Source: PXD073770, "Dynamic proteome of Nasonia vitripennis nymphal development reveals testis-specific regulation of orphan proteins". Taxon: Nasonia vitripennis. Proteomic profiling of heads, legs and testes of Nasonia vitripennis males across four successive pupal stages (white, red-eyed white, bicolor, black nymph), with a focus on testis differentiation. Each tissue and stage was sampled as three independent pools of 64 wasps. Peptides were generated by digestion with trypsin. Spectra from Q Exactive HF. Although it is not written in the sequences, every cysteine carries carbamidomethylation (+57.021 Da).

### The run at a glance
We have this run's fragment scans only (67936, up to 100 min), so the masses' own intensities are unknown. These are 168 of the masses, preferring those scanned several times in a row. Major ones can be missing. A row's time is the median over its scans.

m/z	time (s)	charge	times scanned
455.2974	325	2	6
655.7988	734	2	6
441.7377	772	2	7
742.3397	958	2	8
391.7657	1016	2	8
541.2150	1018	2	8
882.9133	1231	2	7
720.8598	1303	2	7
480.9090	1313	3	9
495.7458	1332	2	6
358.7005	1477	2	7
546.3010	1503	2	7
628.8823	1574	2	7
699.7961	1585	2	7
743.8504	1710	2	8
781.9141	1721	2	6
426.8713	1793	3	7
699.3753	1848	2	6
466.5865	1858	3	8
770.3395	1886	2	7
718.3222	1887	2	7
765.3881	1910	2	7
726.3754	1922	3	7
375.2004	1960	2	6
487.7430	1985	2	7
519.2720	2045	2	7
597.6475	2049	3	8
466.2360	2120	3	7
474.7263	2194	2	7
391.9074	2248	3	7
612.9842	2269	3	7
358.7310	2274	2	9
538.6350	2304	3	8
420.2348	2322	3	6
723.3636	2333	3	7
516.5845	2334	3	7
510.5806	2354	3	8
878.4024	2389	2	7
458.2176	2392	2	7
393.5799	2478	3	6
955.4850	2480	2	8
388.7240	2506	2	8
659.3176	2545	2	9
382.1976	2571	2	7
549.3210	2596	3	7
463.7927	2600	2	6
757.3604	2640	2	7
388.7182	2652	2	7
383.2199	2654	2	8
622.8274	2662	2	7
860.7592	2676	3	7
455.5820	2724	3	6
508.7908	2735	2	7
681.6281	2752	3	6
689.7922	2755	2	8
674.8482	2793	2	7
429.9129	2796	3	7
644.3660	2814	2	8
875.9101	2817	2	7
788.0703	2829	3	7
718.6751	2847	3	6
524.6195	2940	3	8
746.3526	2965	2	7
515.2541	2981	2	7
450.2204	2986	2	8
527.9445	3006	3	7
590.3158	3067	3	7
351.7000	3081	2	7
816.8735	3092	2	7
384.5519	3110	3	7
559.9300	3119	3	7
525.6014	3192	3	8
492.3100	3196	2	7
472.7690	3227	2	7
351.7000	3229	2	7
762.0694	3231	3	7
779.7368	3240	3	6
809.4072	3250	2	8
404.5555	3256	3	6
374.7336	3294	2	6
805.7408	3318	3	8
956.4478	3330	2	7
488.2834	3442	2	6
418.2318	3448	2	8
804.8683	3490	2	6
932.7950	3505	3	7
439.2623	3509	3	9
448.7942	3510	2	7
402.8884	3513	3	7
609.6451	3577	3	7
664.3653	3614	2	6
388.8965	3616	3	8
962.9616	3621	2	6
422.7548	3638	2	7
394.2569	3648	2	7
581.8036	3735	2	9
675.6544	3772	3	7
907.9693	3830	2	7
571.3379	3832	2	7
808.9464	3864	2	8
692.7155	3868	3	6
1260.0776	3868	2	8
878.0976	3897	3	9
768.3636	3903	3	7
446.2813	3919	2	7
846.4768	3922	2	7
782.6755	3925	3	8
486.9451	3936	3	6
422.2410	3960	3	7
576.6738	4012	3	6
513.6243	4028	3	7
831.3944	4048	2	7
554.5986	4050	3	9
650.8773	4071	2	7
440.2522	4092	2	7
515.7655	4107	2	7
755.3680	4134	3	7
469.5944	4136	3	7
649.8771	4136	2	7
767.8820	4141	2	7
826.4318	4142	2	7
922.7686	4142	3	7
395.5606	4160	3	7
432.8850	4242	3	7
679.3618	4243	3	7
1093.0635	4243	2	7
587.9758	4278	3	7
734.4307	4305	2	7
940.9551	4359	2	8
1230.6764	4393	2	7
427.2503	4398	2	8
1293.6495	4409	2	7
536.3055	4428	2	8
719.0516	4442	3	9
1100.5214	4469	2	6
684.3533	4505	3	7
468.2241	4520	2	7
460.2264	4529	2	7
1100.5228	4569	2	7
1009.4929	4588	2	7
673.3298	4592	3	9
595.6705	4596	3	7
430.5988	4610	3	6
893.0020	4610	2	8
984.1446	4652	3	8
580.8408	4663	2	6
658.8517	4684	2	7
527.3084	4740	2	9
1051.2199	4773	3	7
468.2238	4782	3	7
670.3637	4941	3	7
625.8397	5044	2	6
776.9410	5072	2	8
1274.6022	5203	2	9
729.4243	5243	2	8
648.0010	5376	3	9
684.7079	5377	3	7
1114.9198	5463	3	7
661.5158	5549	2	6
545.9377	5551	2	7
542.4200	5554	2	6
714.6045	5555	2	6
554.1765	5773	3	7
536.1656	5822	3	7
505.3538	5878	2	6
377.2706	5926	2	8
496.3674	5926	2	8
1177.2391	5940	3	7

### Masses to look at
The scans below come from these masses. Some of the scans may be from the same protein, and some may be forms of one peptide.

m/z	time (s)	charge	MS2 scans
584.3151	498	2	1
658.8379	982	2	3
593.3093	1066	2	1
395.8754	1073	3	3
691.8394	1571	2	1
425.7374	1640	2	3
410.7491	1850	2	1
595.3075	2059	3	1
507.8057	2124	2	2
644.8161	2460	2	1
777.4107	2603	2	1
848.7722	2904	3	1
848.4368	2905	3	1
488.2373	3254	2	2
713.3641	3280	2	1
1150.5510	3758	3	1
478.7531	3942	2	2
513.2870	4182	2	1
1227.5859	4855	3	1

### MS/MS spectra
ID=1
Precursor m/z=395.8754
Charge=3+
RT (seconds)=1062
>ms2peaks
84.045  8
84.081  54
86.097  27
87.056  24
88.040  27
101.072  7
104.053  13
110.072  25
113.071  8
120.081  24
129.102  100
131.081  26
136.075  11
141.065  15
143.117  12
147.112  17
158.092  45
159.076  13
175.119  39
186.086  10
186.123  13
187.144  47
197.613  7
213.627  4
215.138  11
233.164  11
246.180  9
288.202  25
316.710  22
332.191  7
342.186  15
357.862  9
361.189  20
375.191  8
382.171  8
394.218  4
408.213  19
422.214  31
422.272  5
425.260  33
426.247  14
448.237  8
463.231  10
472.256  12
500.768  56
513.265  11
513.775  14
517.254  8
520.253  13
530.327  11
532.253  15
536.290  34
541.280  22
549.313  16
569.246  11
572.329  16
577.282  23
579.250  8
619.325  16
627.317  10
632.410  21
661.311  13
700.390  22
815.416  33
Candidates, best first:
- NAGKDQFHIR (99%)
Protein: Large ribosomal subunit protein uL16 (100120189, A0A7M7GGK3)
Explained peaks: immonium Q-17 (84.045); immonium K-17 (84.081); immonium L/I (86.097); a(1) (87.056); immonium D (88.040); immonium Q (101.072); immonium H (110.072); immonium F (120.081); a(2) (158.092); y(1) (175.119); b(2) (186.086); y(2) (288.202); y(5)-17^2+ (342.186); y(9)^3+ (357.862); y(6)^2+ (408.213); y(3) (425.260); y(7)^2+ (472.256); y(8)^2+ (500.768); y(9)^2+ (536.290); y(4) (572.329); y(5) (700.390); y(6) (815.416)

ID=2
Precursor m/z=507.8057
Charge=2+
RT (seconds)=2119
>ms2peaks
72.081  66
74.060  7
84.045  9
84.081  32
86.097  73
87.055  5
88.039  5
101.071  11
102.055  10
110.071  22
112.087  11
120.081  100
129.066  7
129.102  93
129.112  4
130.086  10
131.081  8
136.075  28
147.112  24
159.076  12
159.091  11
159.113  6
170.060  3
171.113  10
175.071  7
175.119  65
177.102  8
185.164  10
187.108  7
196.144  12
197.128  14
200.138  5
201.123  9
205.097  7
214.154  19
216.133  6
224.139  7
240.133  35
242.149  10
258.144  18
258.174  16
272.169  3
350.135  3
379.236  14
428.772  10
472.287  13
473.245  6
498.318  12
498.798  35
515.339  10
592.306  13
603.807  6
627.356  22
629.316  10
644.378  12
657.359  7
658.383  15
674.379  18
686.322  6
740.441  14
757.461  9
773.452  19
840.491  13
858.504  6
Candidates, best first:
- ASVIEALRR (99%)
Protein: Large ribosomal subunit protein uL16 (100120189, A0A7M7GGK3)
Explained peaks: immonium V (72.081); immonium E-18 (84.045); immonium L/I (86.097); immonium E (102.055); immonium R-17 (112.087); immonium R (129.112); a(2) (131.081); b(2) (159.076); SV-28 internal (159.113); y(1) (175.119); SV internal (187.108); b(3)-18 (240.133); b(3) (258.144); y(4)^2+ (258.174); y(6)^2+ (379.236); y(7)^2+ (428.772); y(8)^2+ (472.287); y(4)-17 (498.318); precursor-18^2+ (498.798); y(4) (515.339); y(5)-17 (627.356); y(5) (644.378); y(6)-17 (740.441); y(6) (757.461); b(8) (840.491)

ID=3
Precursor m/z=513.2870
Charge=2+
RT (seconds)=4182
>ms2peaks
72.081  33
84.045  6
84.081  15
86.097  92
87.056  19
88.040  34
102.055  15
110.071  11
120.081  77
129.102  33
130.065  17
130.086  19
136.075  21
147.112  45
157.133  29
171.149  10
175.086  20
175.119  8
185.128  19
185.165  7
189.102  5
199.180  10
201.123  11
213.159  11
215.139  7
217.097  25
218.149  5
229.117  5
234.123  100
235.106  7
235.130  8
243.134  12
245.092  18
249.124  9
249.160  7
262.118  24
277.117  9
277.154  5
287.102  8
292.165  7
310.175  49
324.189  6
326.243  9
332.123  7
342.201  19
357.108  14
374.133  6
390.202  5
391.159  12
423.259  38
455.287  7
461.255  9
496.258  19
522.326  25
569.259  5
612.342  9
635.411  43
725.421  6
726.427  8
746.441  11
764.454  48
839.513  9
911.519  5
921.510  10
Candidates, best first:
- NFELVLYK (99%)
Protein: CS domain-containing protein (100114871, A0A7M7G2B4)
Explained peaks: immonium V (72.081); immonium E-18 (84.045); immonium K-17 (84.081); immonium L/I (86.097); a(1) (87.056); immonium E (102.055); immonium F (120.081); y(1)-18 (129.102); y(1)-17 (130.086); immonium Y (136.075); y(1) (147.112); LV-28 internal (185.165); LV internal (213.159); EL-28 internal (215.139); a(2) (234.123); EL internal (243.134); b(2)-17 (245.092); FE-28 internal (249.124); LY-28 internal (249.160); b(2) (262.118); FE internal (277.117); LY internal (277.154); y(2)-18 (292.165); y(2) (310.175); ELV-18 internal (324.189); LVL internal (326.243); ELV internal (342.201); b(3)-17 (374.133); FEL internal (390.202); b(3) (391.159); y(3) (423.259); ELVL internal (455.287); y(4) (522.326); y(5) (635.411); y(6)-18 (746.441); y(6) (764.454); y(7) (911.519)

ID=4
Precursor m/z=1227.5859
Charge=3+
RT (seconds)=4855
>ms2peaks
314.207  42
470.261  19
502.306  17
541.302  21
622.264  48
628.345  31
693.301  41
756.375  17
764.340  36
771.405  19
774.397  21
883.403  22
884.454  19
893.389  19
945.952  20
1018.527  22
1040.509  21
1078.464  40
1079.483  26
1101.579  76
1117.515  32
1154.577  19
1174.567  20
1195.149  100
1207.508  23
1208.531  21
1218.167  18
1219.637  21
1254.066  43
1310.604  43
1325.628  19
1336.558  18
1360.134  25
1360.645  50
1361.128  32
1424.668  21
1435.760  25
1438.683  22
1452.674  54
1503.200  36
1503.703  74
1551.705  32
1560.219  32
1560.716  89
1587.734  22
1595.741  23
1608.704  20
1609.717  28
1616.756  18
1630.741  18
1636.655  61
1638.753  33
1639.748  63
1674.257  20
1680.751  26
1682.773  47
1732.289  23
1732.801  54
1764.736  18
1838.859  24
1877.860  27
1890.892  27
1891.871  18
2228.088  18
Candidates, best first:
- TIVSSANTGQVICILQDLKGNEEEGQEAAGSDESK selected as M+3 (98%)
Protein: Angio-associated migratory cell protein (A0A7M7HEF3)
Explained peaks: b(3) (314.207); b(5)-18 (470.261); b(6)-18 (541.302); y(6) (622.264); y(7) (693.301); y(8) (764.340); b(8) (774.397); y(9) (893.389); y(11) (1078.464); y(21)^2+ (1117.515); y(12) (1207.508); y(23)^2+ (1254.066); y(24)^2+ (1310.604); y(13) (1336.558); y(25)^2+ (1360.134); y(25)^2+ M+1 (1360.645); y(27)^2+ (1452.674); y(28)^2+ (1503.200); y(28)^2+ M+1 (1503.703); y(29)-17^2+ (1551.705); y(29)^2+ (1560.219); y(29)^2+ M+1 (1560.716); y(30)^2+ (1595.741); y(31)-17^2+ (1630.741); y(16) (1636.655); y(32)-17^2+ (1674.257); y(32)^2+ (1682.773); y(33)^2+ (1732.289); y(33)^2+ M+1 (1732.801); y(17) (1764.736)

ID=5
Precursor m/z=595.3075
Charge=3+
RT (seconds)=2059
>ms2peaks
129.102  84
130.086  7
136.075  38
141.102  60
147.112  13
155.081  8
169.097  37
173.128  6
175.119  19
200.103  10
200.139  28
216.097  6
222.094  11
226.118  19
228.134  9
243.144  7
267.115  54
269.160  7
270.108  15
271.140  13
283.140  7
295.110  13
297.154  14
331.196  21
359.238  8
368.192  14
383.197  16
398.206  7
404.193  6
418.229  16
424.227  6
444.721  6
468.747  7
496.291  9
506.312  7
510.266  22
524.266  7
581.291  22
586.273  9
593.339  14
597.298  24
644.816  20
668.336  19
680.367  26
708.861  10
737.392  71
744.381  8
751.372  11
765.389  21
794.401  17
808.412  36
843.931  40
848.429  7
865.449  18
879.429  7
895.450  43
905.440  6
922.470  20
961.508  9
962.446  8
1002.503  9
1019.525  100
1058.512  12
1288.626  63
Candidates, best first:
- PAGAAKPGDPGQGSSFALR (99%)
Protein: MARVEL domain-containing protein (A0A7M7J463)
Explained peaks: a(2) (141.102); PG internal (155.081); b(2) (169.097); y(1) (175.119); AGA internal (200.103); AK internal (200.139); b(3) (226.118); a(4) (269.160); PGD internal (270.108); AGAA internal (271.140); PGQ internal (283.140); b(4) (297.154); y(3) (359.238); b(5) (368.192); b(9)^2+ (383.197); KPGD internal (398.206); y(8)-18^2+ (424.227); b(6) (496.291); y(4) (506.312); y(10)^2+ (510.266); b(12)^2+ (524.266); b(7) (593.339); y(13)^2+ (644.816); y(6) (680.367); y(14)^2+ (708.861); y(7) (737.392); y(15)^2+ (744.381); b(9) (765.389); y(17)^2+ (808.412); y(18)^2+ (843.931); y(8)-17 (848.429); y(8) (865.449); y(9)-17 (905.440); y(9) (922.470); y(10)-17 (1002.503); y(10) (1019.525); y(13) (1288.626)

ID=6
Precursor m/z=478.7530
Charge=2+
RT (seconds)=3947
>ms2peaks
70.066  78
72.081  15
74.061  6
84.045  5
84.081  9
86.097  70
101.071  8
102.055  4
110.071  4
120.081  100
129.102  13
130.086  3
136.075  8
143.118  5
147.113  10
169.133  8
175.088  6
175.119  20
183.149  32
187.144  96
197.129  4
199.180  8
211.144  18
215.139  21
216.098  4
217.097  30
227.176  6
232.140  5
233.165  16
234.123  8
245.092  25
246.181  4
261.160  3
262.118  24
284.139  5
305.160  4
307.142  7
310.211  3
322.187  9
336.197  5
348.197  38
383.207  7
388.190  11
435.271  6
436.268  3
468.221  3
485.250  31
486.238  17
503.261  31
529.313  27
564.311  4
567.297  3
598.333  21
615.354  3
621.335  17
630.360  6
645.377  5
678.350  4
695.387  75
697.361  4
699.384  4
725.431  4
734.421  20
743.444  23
Candidates, best first:
- FNPLYFR (99%)
Protein: MARVEL domain-containing protein (A0A7M7J463)
Explained peaks: immonium P (70.066); immonium L/I (86.097); immonium F (120.081); immonium Y (136.075); y(1) (175.119); PL-28 internal (183.149); PL internal (211.144); a(2) (234.123); b(2)-17 (245.092); b(2) (262.118); y(2)-17 (305.160); y(2) (322.187); y(5)^2+ (348.197); y(3)-17 (468.221); y(3) (485.250); y(4) (598.333); y(5) (695.387)

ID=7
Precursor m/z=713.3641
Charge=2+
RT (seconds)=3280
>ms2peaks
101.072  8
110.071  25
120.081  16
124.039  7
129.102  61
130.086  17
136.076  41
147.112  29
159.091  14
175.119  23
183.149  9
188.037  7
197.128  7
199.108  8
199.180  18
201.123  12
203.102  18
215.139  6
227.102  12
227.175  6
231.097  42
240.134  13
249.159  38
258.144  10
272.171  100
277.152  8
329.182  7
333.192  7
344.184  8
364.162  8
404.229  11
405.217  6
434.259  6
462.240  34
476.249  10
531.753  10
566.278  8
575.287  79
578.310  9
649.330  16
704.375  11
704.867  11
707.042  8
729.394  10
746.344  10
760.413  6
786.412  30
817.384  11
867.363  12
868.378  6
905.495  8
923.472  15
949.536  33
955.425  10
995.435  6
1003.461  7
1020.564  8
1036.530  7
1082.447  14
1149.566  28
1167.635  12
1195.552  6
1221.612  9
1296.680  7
Candidates, best first:
- YLPEHGPLDAWK (99%)
Protein: Large ribosomal subunit protein uL16 (100120189, A0A7M7GGK3)
Explained peaks: immonium H (110.071); y(1)-18 (129.102); y(1)-17 (130.086); immonium Y (136.076); y(1) (147.112); immonium W (159.091); a(2) (249.159); b(2) (277.152); y(2) (333.192); PEH internal (364.162); y(3) (404.229); y(8)^2+ (462.240); y(10)-18^2+ (566.278); y(10)^2+ (575.287); y(6) (729.394); y(7) (786.412); y(8) (923.472); y(10) (1149.566)
Further peaks fit a co-eluting peptide: KEFAPFGTITSVK (2+, m/z 712.89): b(2) (258.144); y(4) (434.259); b(4) (476.249); y(9) (949.536); y(10) (1020.564); y(11) (1167.635); y(12) (1296.680)

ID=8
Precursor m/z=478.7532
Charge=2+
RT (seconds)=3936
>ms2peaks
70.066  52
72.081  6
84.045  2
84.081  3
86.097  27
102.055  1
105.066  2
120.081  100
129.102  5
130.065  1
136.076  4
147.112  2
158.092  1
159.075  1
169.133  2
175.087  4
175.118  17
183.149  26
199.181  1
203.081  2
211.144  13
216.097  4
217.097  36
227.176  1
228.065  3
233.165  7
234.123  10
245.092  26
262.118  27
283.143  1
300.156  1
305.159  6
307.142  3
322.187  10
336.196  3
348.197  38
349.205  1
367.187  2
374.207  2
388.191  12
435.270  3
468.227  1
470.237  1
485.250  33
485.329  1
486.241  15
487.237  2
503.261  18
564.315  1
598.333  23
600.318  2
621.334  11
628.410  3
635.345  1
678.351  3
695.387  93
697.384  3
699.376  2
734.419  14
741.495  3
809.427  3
The same precursor as scan 6 and at about the same time. Recurring here: that scan's b(2), y(1), y(2), y(3), y(4), y(5) and y(5)^2+.
Candidates, best first:
- FNPLYFR (99%)
Protein: MARVEL domain-containing protein (A0A7M7J463)
Explained peaks: immonium P (70.066); immonium L/I (86.097); immonium F (120.081); immonium Y (136.076); y(1)-17 (158.092); y(1) (175.118); PL-28 internal (183.149); PL internal (211.144); a(2) (234.123); b(2)-17 (245.092); b(2) (262.118); y(2)-17 (305.159); y(2) (322.187); y(5)^2+ (348.197); PLY internal (374.207); y(3)-17 (468.227); precursor-17^2+ (470.237); y(3) (485.250); y(4) (598.333); y(5) (695.387); y(6) (809.427)

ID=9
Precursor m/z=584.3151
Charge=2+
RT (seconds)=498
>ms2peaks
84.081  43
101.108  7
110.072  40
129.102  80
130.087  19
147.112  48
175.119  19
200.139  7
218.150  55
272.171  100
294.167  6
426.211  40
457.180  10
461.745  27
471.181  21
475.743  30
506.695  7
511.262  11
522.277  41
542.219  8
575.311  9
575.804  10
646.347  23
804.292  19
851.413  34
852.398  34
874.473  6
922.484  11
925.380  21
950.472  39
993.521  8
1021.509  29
Candidates, best first:
- HRIDQGSGVAK (99%)
Protein: Angio-associated migratory cell protein (A0A7M7HEF3)
Explained peaks: immonium K-17 (84.081); immonium K (101.108); immonium H (110.072); y(1)-18 (129.102); y(1)-17 (130.087); y(1) (147.112); y(2)-18 (200.139); y(2) (218.150); b(2) (294.167); b(8)^2+ (426.211); b(9)^2+ (475.743); b(10)^2+ (511.262); b(4) (522.277); precursor-18^2+ (575.311); precursor-17^2+ (575.804); y(7) (646.347); b(8) (851.413); y(9) (874.473); a(9) (922.484); b(9) (950.472); a(10) (993.521); b(10) (1021.509)

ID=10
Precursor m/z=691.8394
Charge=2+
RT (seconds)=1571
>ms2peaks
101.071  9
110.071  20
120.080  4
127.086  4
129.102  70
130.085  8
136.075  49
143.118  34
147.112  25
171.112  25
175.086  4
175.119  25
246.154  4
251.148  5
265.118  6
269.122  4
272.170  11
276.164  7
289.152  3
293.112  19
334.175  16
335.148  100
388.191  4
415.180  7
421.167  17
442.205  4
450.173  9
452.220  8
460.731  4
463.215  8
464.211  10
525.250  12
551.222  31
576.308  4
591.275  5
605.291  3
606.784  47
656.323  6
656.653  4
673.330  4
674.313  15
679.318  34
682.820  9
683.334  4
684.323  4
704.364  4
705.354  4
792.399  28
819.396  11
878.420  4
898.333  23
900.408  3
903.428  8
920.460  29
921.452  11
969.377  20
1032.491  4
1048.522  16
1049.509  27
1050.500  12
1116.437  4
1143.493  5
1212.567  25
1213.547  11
Candidates, best first:
- AVYEQLKTDCR (99%)
Protein: Large ribosomal subunit protein uL16 (100120189, A0A7M7GGK3)
Explained peaks: immonium Q (101.071); immonium Y (136.075); a(2) (143.118); b(2) (171.112); y(1) (175.119); YE-28 internal (265.118); YE internal (293.112); b(3) (334.175); y(2) (335.148); y(6)-17^2+ (388.191); YEQ internal (421.167); y(3) (450.173); y(7)-17^2+ (452.220); y(7)^2+ (460.731); b(4) (463.215); y(8)^2+ (525.250); y(4) (551.222); b(5) (591.275); y(9)^2+ (606.784); y(10)^2+ (656.323); y(5) (679.318); precursor-17^2+ (683.334); b(6) (704.364); y(6) (792.399); y(7)-17 (903.428); y(7) (920.460); y(8)-17 (1032.491); b(9) (1048.522); y(8) (1049.509); y(9) (1212.567)
Further peaks fit a co-eluting peptide: GPNFAGCTCDASK (2+, m/z 692.78): y(1) (147.112); b(3) (269.122); y(8) (898.333); y(9) (969.377); y(10) (1116.437)

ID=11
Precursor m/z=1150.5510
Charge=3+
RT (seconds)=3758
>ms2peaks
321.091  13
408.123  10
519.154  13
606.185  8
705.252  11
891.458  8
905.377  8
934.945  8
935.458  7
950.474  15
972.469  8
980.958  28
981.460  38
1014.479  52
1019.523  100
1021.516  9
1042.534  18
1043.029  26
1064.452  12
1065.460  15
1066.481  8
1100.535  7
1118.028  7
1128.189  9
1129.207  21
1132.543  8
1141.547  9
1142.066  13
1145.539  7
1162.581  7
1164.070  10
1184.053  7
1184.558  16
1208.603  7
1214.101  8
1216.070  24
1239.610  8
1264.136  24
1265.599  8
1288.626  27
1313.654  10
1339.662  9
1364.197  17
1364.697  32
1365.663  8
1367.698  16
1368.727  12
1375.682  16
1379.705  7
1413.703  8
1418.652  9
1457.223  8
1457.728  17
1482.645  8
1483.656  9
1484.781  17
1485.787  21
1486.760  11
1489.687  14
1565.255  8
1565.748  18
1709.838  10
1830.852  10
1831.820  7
Against scan 5, the neutral mass is about 1665.73 Da heavier. The peaks in common include that scan's y(10) and y(13). Moved by the same mass, divided by the ion's charge: scan 5's b(9)^2+ to 1216.070 (b(24)^2+ here).
Candidates, best first:
- [Acetyl]-MM[Oxidation]SESVTVTVQDGSRPAGAAKPGDPGQGSSFALR (70%)
- [Acetyl]-M[Oxidation]MSESVTVTVQDGSRPAGAAKPGDPGQGSSFALR (20%)
Protein: MARVEL domain-containing protein (A0A7M7J463)
Explained peaks, assuming the first: b(2) (321.091); b(3) (408.123); b(4)-18 (519.154); b(5)-18 (606.185); b(6)-18 (705.252); b(8)-18 (905.377); y(10) (1019.523); y(22)^2+ (1042.534); y(22)^2+ M+1 (1043.029); precursor-64^3+ (1129.207); y(24)^2+ (1164.070); b(24)^2+ (1216.070); y(26)^2+ (1264.136); y(13) (1288.626); y(27)^2+ (1313.654); y(28)^2+ (1364.197); y(28)^2+ M+1 (1364.697); y(29)^2+ (1413.703); y(30)^2+ (1457.223); y(30)^2+ M+1 (1457.728); y(32)^2+ (1565.255); y(32)^2+ M+1 (1565.748)

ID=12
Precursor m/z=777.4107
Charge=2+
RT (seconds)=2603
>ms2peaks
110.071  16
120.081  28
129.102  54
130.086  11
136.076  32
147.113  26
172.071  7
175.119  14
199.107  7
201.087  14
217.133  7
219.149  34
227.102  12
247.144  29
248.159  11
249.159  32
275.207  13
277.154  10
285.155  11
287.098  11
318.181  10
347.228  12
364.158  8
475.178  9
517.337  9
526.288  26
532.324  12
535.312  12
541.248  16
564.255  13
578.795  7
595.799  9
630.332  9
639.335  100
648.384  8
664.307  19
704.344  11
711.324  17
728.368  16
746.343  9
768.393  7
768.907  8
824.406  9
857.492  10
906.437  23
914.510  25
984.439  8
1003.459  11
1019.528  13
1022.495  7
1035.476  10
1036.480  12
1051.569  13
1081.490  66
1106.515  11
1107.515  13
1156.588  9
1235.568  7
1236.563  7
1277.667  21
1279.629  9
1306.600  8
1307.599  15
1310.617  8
Compared with scan 7, this peptide measures about 128.09 Da heavier. The peaks in common include that scan's b(2) and y(1). Shifted by that mass, divided by the ion's charge: that scan's y(3) to 532.324 (y(4) here), y(6) to 857.492 (y(7) here), y(7) to 914.510 (y(8) here), y(8) to 1051.569 (y(9) here), y(8)^2+ to 526.288 (y(9)^2+ here).
Candidates, best first:
- YLPEHGPLDAWKK (99%)
Protein: Large ribosomal subunit protein uL16 (100120189, A0A7M7GGK3)
Explained peaks: immonium H (110.071); y(1)-18 (129.102); y(1)-17 (130.086); immonium Y (136.076); y(1) (147.113); a(2) (249.159); y(2) (275.207); b(2) (277.154); y(9)^2+ (526.288); y(4) (532.324); y(5)-17 (630.332); y(11)^2+ (639.335); y(7) (857.492); y(8) (914.510); b(9) (1022.495); y(9) (1051.569); y(11) (1277.667)
Further peaks fit a co-eluting peptide: VFAEAECNDGIVTK (2+, m/z 776.87): b(2) (247.144); y(2) (248.159); b(3) (318.181); y(3) (347.228); y(5) (517.337); y(8) (906.437); y(9) (1035.476); y(10) (1106.515); y(12) (1306.600)

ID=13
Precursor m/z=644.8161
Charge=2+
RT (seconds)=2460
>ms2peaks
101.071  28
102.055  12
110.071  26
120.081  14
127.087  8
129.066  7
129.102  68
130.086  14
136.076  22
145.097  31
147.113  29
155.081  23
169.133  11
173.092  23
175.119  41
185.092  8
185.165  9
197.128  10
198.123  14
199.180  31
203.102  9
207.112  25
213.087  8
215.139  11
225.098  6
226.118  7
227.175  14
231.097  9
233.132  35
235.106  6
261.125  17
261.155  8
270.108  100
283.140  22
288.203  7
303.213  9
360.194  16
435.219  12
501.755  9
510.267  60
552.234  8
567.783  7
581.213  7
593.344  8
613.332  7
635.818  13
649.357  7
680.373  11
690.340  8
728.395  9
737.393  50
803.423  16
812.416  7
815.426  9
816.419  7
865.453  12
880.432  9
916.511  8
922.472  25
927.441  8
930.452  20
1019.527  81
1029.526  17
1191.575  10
Relative to scan 5, this peptide measures about 495.28 Da lighter. Shared peaks include that scan's y(1), y(6), y(7), y(8), y(9), y(10) and y(10)^2+. Shifted by that mass: that scan's b(9) to 270.108 (b(3) here).
Candidates, best first:
- PGDPGQGSSFALR (99%)
Protein: MARVEL domain-containing protein (A0A7M7J463)
Explained peaks: immonium Q (101.071); immonium F (120.081); a(2) (127.087); b(2) (155.081); y(1) (175.119); DP-28 internal (185.092); SF-28 internal (207.112); DP internal (213.087); SF internal (235.106); b(3) (270.108); PGQ internal (283.140); y(2) (288.203); y(7)-18^2+ (360.194); y(10)-17^2+ (501.755); y(10)^2+ (510.267); y(11)^2+ (567.783); y(5) (593.344); precursor-18^2+ (635.818); y(6) (680.373); y(7) (737.393); y(8) (865.453); y(9) (922.472); y(10) (1019.527); y(12) (1191.575)

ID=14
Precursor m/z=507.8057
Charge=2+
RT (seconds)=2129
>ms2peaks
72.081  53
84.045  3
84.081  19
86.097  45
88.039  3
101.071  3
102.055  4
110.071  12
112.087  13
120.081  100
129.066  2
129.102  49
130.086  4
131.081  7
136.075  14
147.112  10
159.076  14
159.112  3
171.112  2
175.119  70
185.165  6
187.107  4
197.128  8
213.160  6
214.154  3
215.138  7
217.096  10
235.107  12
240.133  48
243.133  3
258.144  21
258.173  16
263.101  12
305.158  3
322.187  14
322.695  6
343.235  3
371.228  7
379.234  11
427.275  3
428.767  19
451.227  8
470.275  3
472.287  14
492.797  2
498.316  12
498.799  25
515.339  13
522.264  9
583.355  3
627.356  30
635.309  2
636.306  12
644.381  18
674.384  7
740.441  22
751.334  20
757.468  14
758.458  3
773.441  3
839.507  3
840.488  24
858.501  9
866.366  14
The same precursor as scan 2 and at about the same time. Recurring here: scan 2's y(1), y(4), y(4)^2+, y(5), y(6), y(6)^2+, y(7)^2+ and y(8)^2+.
Candidates, best first:
- ASVIEALRR (99%)
Protein: Large ribosomal subunit protein uL16 (100120189, A0A7M7GGK3)
Explained peaks: immonium V (72.081); immonium E-18 (84.045); immonium L/I (86.097); immonium E (102.055); immonium R-17 (112.087); a(2) (131.081); b(2) (159.076); SV-28 internal (159.112); y(1) (175.119); VI-28 internal (185.165); SV internal (187.107); VI internal (213.160); IE-28 internal (215.138); b(3)-18 (240.133); IE internal (243.133); b(3) (258.144); y(4)^2+ (258.173); y(5)^2+ (322.695); a(4) (343.235); b(4) (371.228); y(6)^2+ (379.234); y(3)-17 (427.275); y(7)^2+ (428.767); y(8)^2+ (472.287); y(4)-17 (498.316); precursor-18^2+ (498.799); y(4) (515.339); y(5)-17 (627.356); y(5) (644.381); y(6)-17 (740.441); y(6) (757.468); y(7)-17 (839.507); b(8) (840.488)
Further peaks fit a co-eluting peptide: FDDNAEFR (2+, m/z 507.22): b(2) (263.101); y(2) (322.187); y(3) (451.227); y(4) (522.264); y(5) (636.306); y(6) (751.334); y(7) (866.366)

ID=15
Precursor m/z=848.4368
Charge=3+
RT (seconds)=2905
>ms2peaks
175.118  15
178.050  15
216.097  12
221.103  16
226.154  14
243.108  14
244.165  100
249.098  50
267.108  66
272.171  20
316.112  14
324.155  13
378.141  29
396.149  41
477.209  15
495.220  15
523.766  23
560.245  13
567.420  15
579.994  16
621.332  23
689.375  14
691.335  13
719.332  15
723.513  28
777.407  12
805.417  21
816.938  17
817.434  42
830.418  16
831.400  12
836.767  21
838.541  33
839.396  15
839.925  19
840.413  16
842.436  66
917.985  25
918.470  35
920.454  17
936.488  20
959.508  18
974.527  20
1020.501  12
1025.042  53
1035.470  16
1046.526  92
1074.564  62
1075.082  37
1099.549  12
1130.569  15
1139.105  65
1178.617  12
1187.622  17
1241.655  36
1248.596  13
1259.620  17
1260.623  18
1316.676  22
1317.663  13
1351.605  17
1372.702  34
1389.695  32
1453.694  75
Candidates, best first:
- EHEVTINLYKEIDSDKAVQSPK (99%)
Protein: CS domain-containing protein (100114871, A0A7M7G2B4)
Explained peaks: QS internal (216.097); y(2)-18 (226.154); y(2) (244.165); b(2)-18 (249.098); b(2) (267.108); b(3)-18 (378.141); b(3) (396.149); b(4)-18 (477.209); b(4) (495.220); b(6)-18 (691.335); y(21)^3+ (805.417); precursor-18^3+ (842.436); y(16)^2+ (917.985); b(8)-18 (918.470); b(8) (936.488); y(9) (959.508); y(17)^2+ (974.527); y(18)^2+ (1025.042); y(19)^2+ (1074.564); b(9) (1099.549); y(20)-17^2+ (1130.569); y(20)^2+ (1139.105); y(11) (1187.622); y(12) (1316.676)

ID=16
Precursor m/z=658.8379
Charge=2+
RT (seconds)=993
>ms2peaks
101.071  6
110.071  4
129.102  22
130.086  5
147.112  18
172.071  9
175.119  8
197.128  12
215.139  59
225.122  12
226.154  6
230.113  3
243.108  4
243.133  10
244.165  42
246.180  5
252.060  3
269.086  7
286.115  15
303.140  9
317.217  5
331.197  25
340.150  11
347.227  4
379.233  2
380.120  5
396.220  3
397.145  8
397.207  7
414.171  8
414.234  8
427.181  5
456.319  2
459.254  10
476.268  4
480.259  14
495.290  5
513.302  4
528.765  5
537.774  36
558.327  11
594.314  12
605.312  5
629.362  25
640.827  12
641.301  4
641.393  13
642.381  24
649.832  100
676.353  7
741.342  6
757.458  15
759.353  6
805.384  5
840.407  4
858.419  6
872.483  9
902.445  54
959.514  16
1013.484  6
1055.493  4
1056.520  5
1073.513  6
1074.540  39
Candidates, best first:
- EIDSDKAVQSPK (99%)
Protein: CS domain-containing protein (100114871, A0A7M7G2B4)
Explained peaks: immonium Q (101.071); y(1)-18 (129.102); y(1)-17 (130.086); y(1) (147.112); a(2) (215.139); b(2)-18 (225.122); y(2)-18 (226.154); b(2) (243.133); y(2) (244.165); y(3) (331.197); b(3)-18 (340.150); y(7)^2+ (379.233); DKAV internal (414.234); b(4)-18 (427.181); y(4) (459.254); y(9)^2+ (480.259); y(10)-18^2+ (528.765); y(10)^2+ (537.774); y(5) (558.327); y(11)^2+ (594.314); y(6) (629.362); precursor-18^2+ (649.832); b(7)-18 (741.342); y(7) (757.458); b(7) (759.353); b(8)-18 (840.407); b(8) (858.419); y(8) (872.483); y(9) (959.514); b(10)-18 (1055.493); y(10)-18 (1056.520); b(10) (1073.513); y(10) (1074.540)

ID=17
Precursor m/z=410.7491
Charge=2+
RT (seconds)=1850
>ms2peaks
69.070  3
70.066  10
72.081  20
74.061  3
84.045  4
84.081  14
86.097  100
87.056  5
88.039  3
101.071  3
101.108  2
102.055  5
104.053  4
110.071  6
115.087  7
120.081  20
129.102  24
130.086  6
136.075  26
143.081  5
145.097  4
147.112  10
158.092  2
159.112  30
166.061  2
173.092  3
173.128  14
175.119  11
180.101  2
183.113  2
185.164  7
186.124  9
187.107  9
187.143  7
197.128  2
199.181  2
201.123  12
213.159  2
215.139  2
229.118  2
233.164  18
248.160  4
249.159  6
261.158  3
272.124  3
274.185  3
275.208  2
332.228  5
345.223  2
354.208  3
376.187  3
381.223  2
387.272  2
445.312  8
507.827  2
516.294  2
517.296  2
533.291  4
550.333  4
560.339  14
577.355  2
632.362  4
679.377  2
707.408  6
Candidates, best first:
- IFDLGKK (99%)
Protein: Large ribosomal subunit protein uL16 (100120189, A0A7M7GGK3)
Explained peaks: immonium K-17 (84.081); immonium L/I (86.097); immonium D (88.039); immonium K (101.108); immonium F (120.081); y(1)-18 (129.102); y(1)-17 (130.086); y(1) (147.112); a(2) (233.164); b(2) (261.158); y(2) (275.208); y(3) (332.228); y(6)^2+ (354.208); b(3) (376.187); y(4) (445.312); y(5) (560.339); y(6) (707.408)

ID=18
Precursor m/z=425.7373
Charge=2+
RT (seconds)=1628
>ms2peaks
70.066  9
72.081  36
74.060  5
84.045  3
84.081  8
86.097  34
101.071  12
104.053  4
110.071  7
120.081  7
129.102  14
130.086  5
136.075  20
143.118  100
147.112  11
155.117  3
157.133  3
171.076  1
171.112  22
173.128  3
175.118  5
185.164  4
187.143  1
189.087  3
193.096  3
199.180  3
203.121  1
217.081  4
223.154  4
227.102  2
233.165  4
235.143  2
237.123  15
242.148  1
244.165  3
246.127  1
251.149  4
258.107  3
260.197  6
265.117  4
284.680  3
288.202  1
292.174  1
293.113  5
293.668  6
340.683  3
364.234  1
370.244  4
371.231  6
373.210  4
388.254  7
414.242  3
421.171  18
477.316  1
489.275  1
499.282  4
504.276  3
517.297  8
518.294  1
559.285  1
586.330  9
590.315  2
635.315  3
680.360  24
Against scan 10, the neutral mass is about 532.20 Da lighter. Recurring here: that scan's b(2). Moved by the same mass: that scan's y(5) to 147.112 (y(1) here), y(6) to 260.197 (y(2) here), y(7) to 388.254 (y(3) here), y(8) to 517.297 (y(4) here), y(9) to 680.360 (y(5) here).
Candidates, best first:
- AVYEQLK (99%)
Protein: Large ribosomal subunit protein uL16 (100120189, A0A7M7GGK3)
Explained peaks: immonium V (72.081); immonium E-18 (84.045); immonium K-17 (84.081); immonium L/I (86.097); immonium Q (101.071); y(1)-18 (129.102); y(1)-17 (130.086); immonium Y (136.075); a(2) (143.118); y(1) (147.112); b(2) (171.112); QL internal (242.148); EQ internal (258.107); y(2) (260.197); YE-28 internal (265.117); YE internal (293.113); y(5)^2+ (340.683); y(3)-18 (370.244); y(3)-17 (371.231); y(3) (388.254); YEQ internal (421.171); y(4)-18 (499.282); y(4) (517.297); y(5) (680.360)

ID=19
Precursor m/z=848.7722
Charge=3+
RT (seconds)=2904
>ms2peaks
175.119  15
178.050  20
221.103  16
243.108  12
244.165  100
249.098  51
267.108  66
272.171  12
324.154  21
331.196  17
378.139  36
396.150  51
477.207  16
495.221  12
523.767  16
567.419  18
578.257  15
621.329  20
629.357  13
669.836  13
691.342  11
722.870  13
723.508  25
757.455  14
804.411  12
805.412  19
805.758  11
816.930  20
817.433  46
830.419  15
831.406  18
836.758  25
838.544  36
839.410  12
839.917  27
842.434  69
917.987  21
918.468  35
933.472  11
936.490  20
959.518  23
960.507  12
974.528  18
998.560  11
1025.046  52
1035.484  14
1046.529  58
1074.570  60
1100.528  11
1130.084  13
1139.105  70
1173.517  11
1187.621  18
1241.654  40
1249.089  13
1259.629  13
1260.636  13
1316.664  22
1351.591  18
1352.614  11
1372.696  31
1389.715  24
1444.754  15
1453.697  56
Candidates, best first:
- EHEVTINLYKEIDSDKAVQSPK selected as M+1 (99%)
Protein: CS domain-containing protein (100114871, A0A7M7G2B4)
Explained peaks: y(2) (244.165); b(2)-18 (249.098); b(2) (267.108); y(3) (331.196); b(3)-18 (378.139); b(3) (396.150); b(4)-18 (477.207); b(4) (495.221); b(5)-18 (578.257); y(6) (629.357); b(11)-18^2+ (669.836); b(6)-18 (691.342); y(7) (757.455); y(14)^2+ (804.411); precursor-18^3+ (842.434); y(16)^2+ (917.987); b(8)-18 (918.468); b(8) (936.490); y(9) (959.518); y(17)^2+ (974.528); y(18)^2+ (1025.046); y(19)^2+ (1074.570); y(20)-18^2+ (1130.084); y(20)^2+ (1139.105); y(11) (1187.621); y(12) (1316.664); y(13) (1444.754)

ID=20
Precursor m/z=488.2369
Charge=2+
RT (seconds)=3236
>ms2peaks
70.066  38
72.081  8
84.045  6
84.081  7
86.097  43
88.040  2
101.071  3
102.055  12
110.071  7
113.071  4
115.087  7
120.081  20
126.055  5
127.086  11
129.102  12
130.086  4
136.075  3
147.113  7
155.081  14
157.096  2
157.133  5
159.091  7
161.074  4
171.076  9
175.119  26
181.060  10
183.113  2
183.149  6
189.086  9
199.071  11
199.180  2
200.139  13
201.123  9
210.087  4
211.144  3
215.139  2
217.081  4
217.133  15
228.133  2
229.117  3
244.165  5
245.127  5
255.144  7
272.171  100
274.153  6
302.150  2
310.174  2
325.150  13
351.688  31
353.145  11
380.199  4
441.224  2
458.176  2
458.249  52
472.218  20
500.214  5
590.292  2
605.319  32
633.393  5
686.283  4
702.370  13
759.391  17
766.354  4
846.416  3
Candidates, best first:
- ESGPFWPR (99%)
Protein: CS domain-containing protein (100114871, A0A7M7G2B4)
Explained peaks: immonium P (70.066); immonium E-18 (84.045); a(1) (102.055); immonium F (120.081); GP-28 internal (127.086); GP internal (155.081); immonium W (159.091); y(1) (175.119); a(2) (189.086); b(2)-18 (199.071); b(2) (217.081); PF-28 internal (217.133); PF internal (245.127); y(2)-17 (255.144); y(2) (272.171); GPF internal (302.150); y(5)^2+ (351.688); b(4)-18 (353.145); y(6)^2+ (380.199); y(3)-17 (441.224); y(3) (458.249); b(5)-18 (500.214); y(4) (605.319); y(5) (702.370); y(6) (759.391); y(7) (846.416)

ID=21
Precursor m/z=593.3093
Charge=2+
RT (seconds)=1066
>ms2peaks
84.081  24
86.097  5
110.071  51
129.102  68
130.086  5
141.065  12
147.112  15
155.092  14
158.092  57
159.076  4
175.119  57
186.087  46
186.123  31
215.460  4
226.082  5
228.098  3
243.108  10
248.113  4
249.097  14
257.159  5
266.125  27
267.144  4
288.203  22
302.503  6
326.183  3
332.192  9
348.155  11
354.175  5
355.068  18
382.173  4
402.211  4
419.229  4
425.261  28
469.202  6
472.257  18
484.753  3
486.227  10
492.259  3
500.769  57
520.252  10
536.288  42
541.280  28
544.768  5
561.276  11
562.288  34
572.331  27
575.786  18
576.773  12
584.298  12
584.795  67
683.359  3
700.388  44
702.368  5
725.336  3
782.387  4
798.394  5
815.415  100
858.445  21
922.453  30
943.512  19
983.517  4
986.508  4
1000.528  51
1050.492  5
The same neutral mass as scan 1, at another charge and at about the same time. Shared peaks include scan 1's y(2), y(3), y(4), y(5), y(6), y(7)^2+, y(8)^2+ and y(9)^2+.
Candidates, best first:
- NAGKDQFHIR (99%)
Protein: Large ribosomal subunit protein uL16 (100120189, A0A7M7GGK3)
Explained peaks: immonium K-17 (84.081); immonium L/I (86.097); immonium H (110.071); a(2) (158.092); y(1) (175.119); b(2) (186.087); GK internal (186.123); b(3)-17 (226.082); b(3) (243.108); AGK internal (257.159); y(2) (288.203); b(4)-17 (354.175); y(3) (425.261); b(5)-17 (469.202); y(7)^2+ (472.257); b(5) (486.227); y(8)-17^2+ (492.259); y(8)^2+ (500.769); y(9)^2+ (536.288); y(4) (572.331); precursor-18^2+ (584.298); precursor-17^2+ (584.795); y(5)-17 (683.359); y(5) (700.388); y(6)-17 (798.394); y(6) (815.415); y(7) (943.512); y(8) (1000.528)

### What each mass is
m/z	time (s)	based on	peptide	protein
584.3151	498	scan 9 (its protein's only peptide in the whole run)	HRIDQGSGVAK	Angio-associated migratory cell protein (A0A7M7HEF3) (rests on one peptide)
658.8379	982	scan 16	EIDSDKAVQSPK	CS domain-containing protein (A0A7M7G2B4)
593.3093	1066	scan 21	NAGKDQFHIR	Large ribosomal subunit protein uL16 (A0A7M7GGK3)
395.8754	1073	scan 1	NAGKDQFHIR	Large ribosomal subunit protein uL16 (A0A7M7GGK3)
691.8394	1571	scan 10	AVYEQLKTDCR	Large ribosomal subunit protein uL16 (A0A7M7GGK3)
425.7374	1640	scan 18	AVYEQLK	Large ribosomal subunit protein uL16 (A0A7M7GGK3)
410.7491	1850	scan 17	IFDLGKK	Large ribosomal subunit protein uL16 (A0A7M7GGK3)
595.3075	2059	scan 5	PAGAAKPGDPGQGSSFALR	MARVEL domain-containing protein (A0A7M7J463)
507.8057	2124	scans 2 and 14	ASVIEALRR	Large ribosomal subunit protein uL16 (A0A7M7GGK3)
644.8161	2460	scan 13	PGDPGQGSSFALR	MARVEL domain-containing protein (A0A7M7J463)
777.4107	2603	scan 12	YLPEHGPLDAWKK	Large ribosomal subunit protein uL16 (A0A7M7GGK3)
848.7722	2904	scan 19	EHEVTINLYKEIDSDKAVQSPK selected as M+1	CS domain-containing protein (A0A7M7G2B4)
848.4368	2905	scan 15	EHEVTINLYKEIDSDKAVQSPK	CS domain-containing protein (A0A7M7G2B4)
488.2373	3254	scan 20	ESGPFWPR	CS domain-containing protein (A0A7M7G2B4)
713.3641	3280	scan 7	YLPEHGPLDAWK	Large ribosomal subunit protein uL16 (A0A7M7GGK3)
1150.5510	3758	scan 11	[Acetyl]-MM[Oxidation]SESVTVTVQDGSRPAGAAKPGDPGQGSSFALR (site uncertain)	MARVEL domain-containing protein (A0A7M7J463)
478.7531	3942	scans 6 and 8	FNPLYFR	MARVEL domain-containing protein (A0A7M7J463)
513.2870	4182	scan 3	NFELVLYK	CS domain-containing protein (A0A7M7G2B4)
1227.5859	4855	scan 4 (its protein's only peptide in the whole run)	TIVSSANTGQVICILQDLKGNEEEGQEAAGSDESK selected as M+3	Angio-associated migratory cell protein (A0A7M7HEF3) (rests on one peptide)

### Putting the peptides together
- Scans 1, 2, 7, 10, 12, 14, 17, 18 and 21: 7 peptides of Large ribosomal subunit protein uL16 (100120189, A0A7M7GGK3). These scans cover residues 33-39, 79-88, 146-154, 179-189 and 199-211 of its 218 residues.
- Scans 3, 15, 16, 19 and 20: 4 peptides of CS domain-containing protein (100114871, A0A7M7G2B4). These scans cover residues 54-75, 78-85 and 87-94 of its 178 residues.
- Scans 4 and 9: 2 peptides of Angio-associated migratory cell protein (A0A7M7HEF3). These scans cover residues 266-300 and 339-349 of its 418 residues.
- Scans 5, 6, 8, 11 and 13: 4 peptides of MARVEL domain-containing protein (A0A7M7J463). These scans cover residues 1-41 of its 166 residues.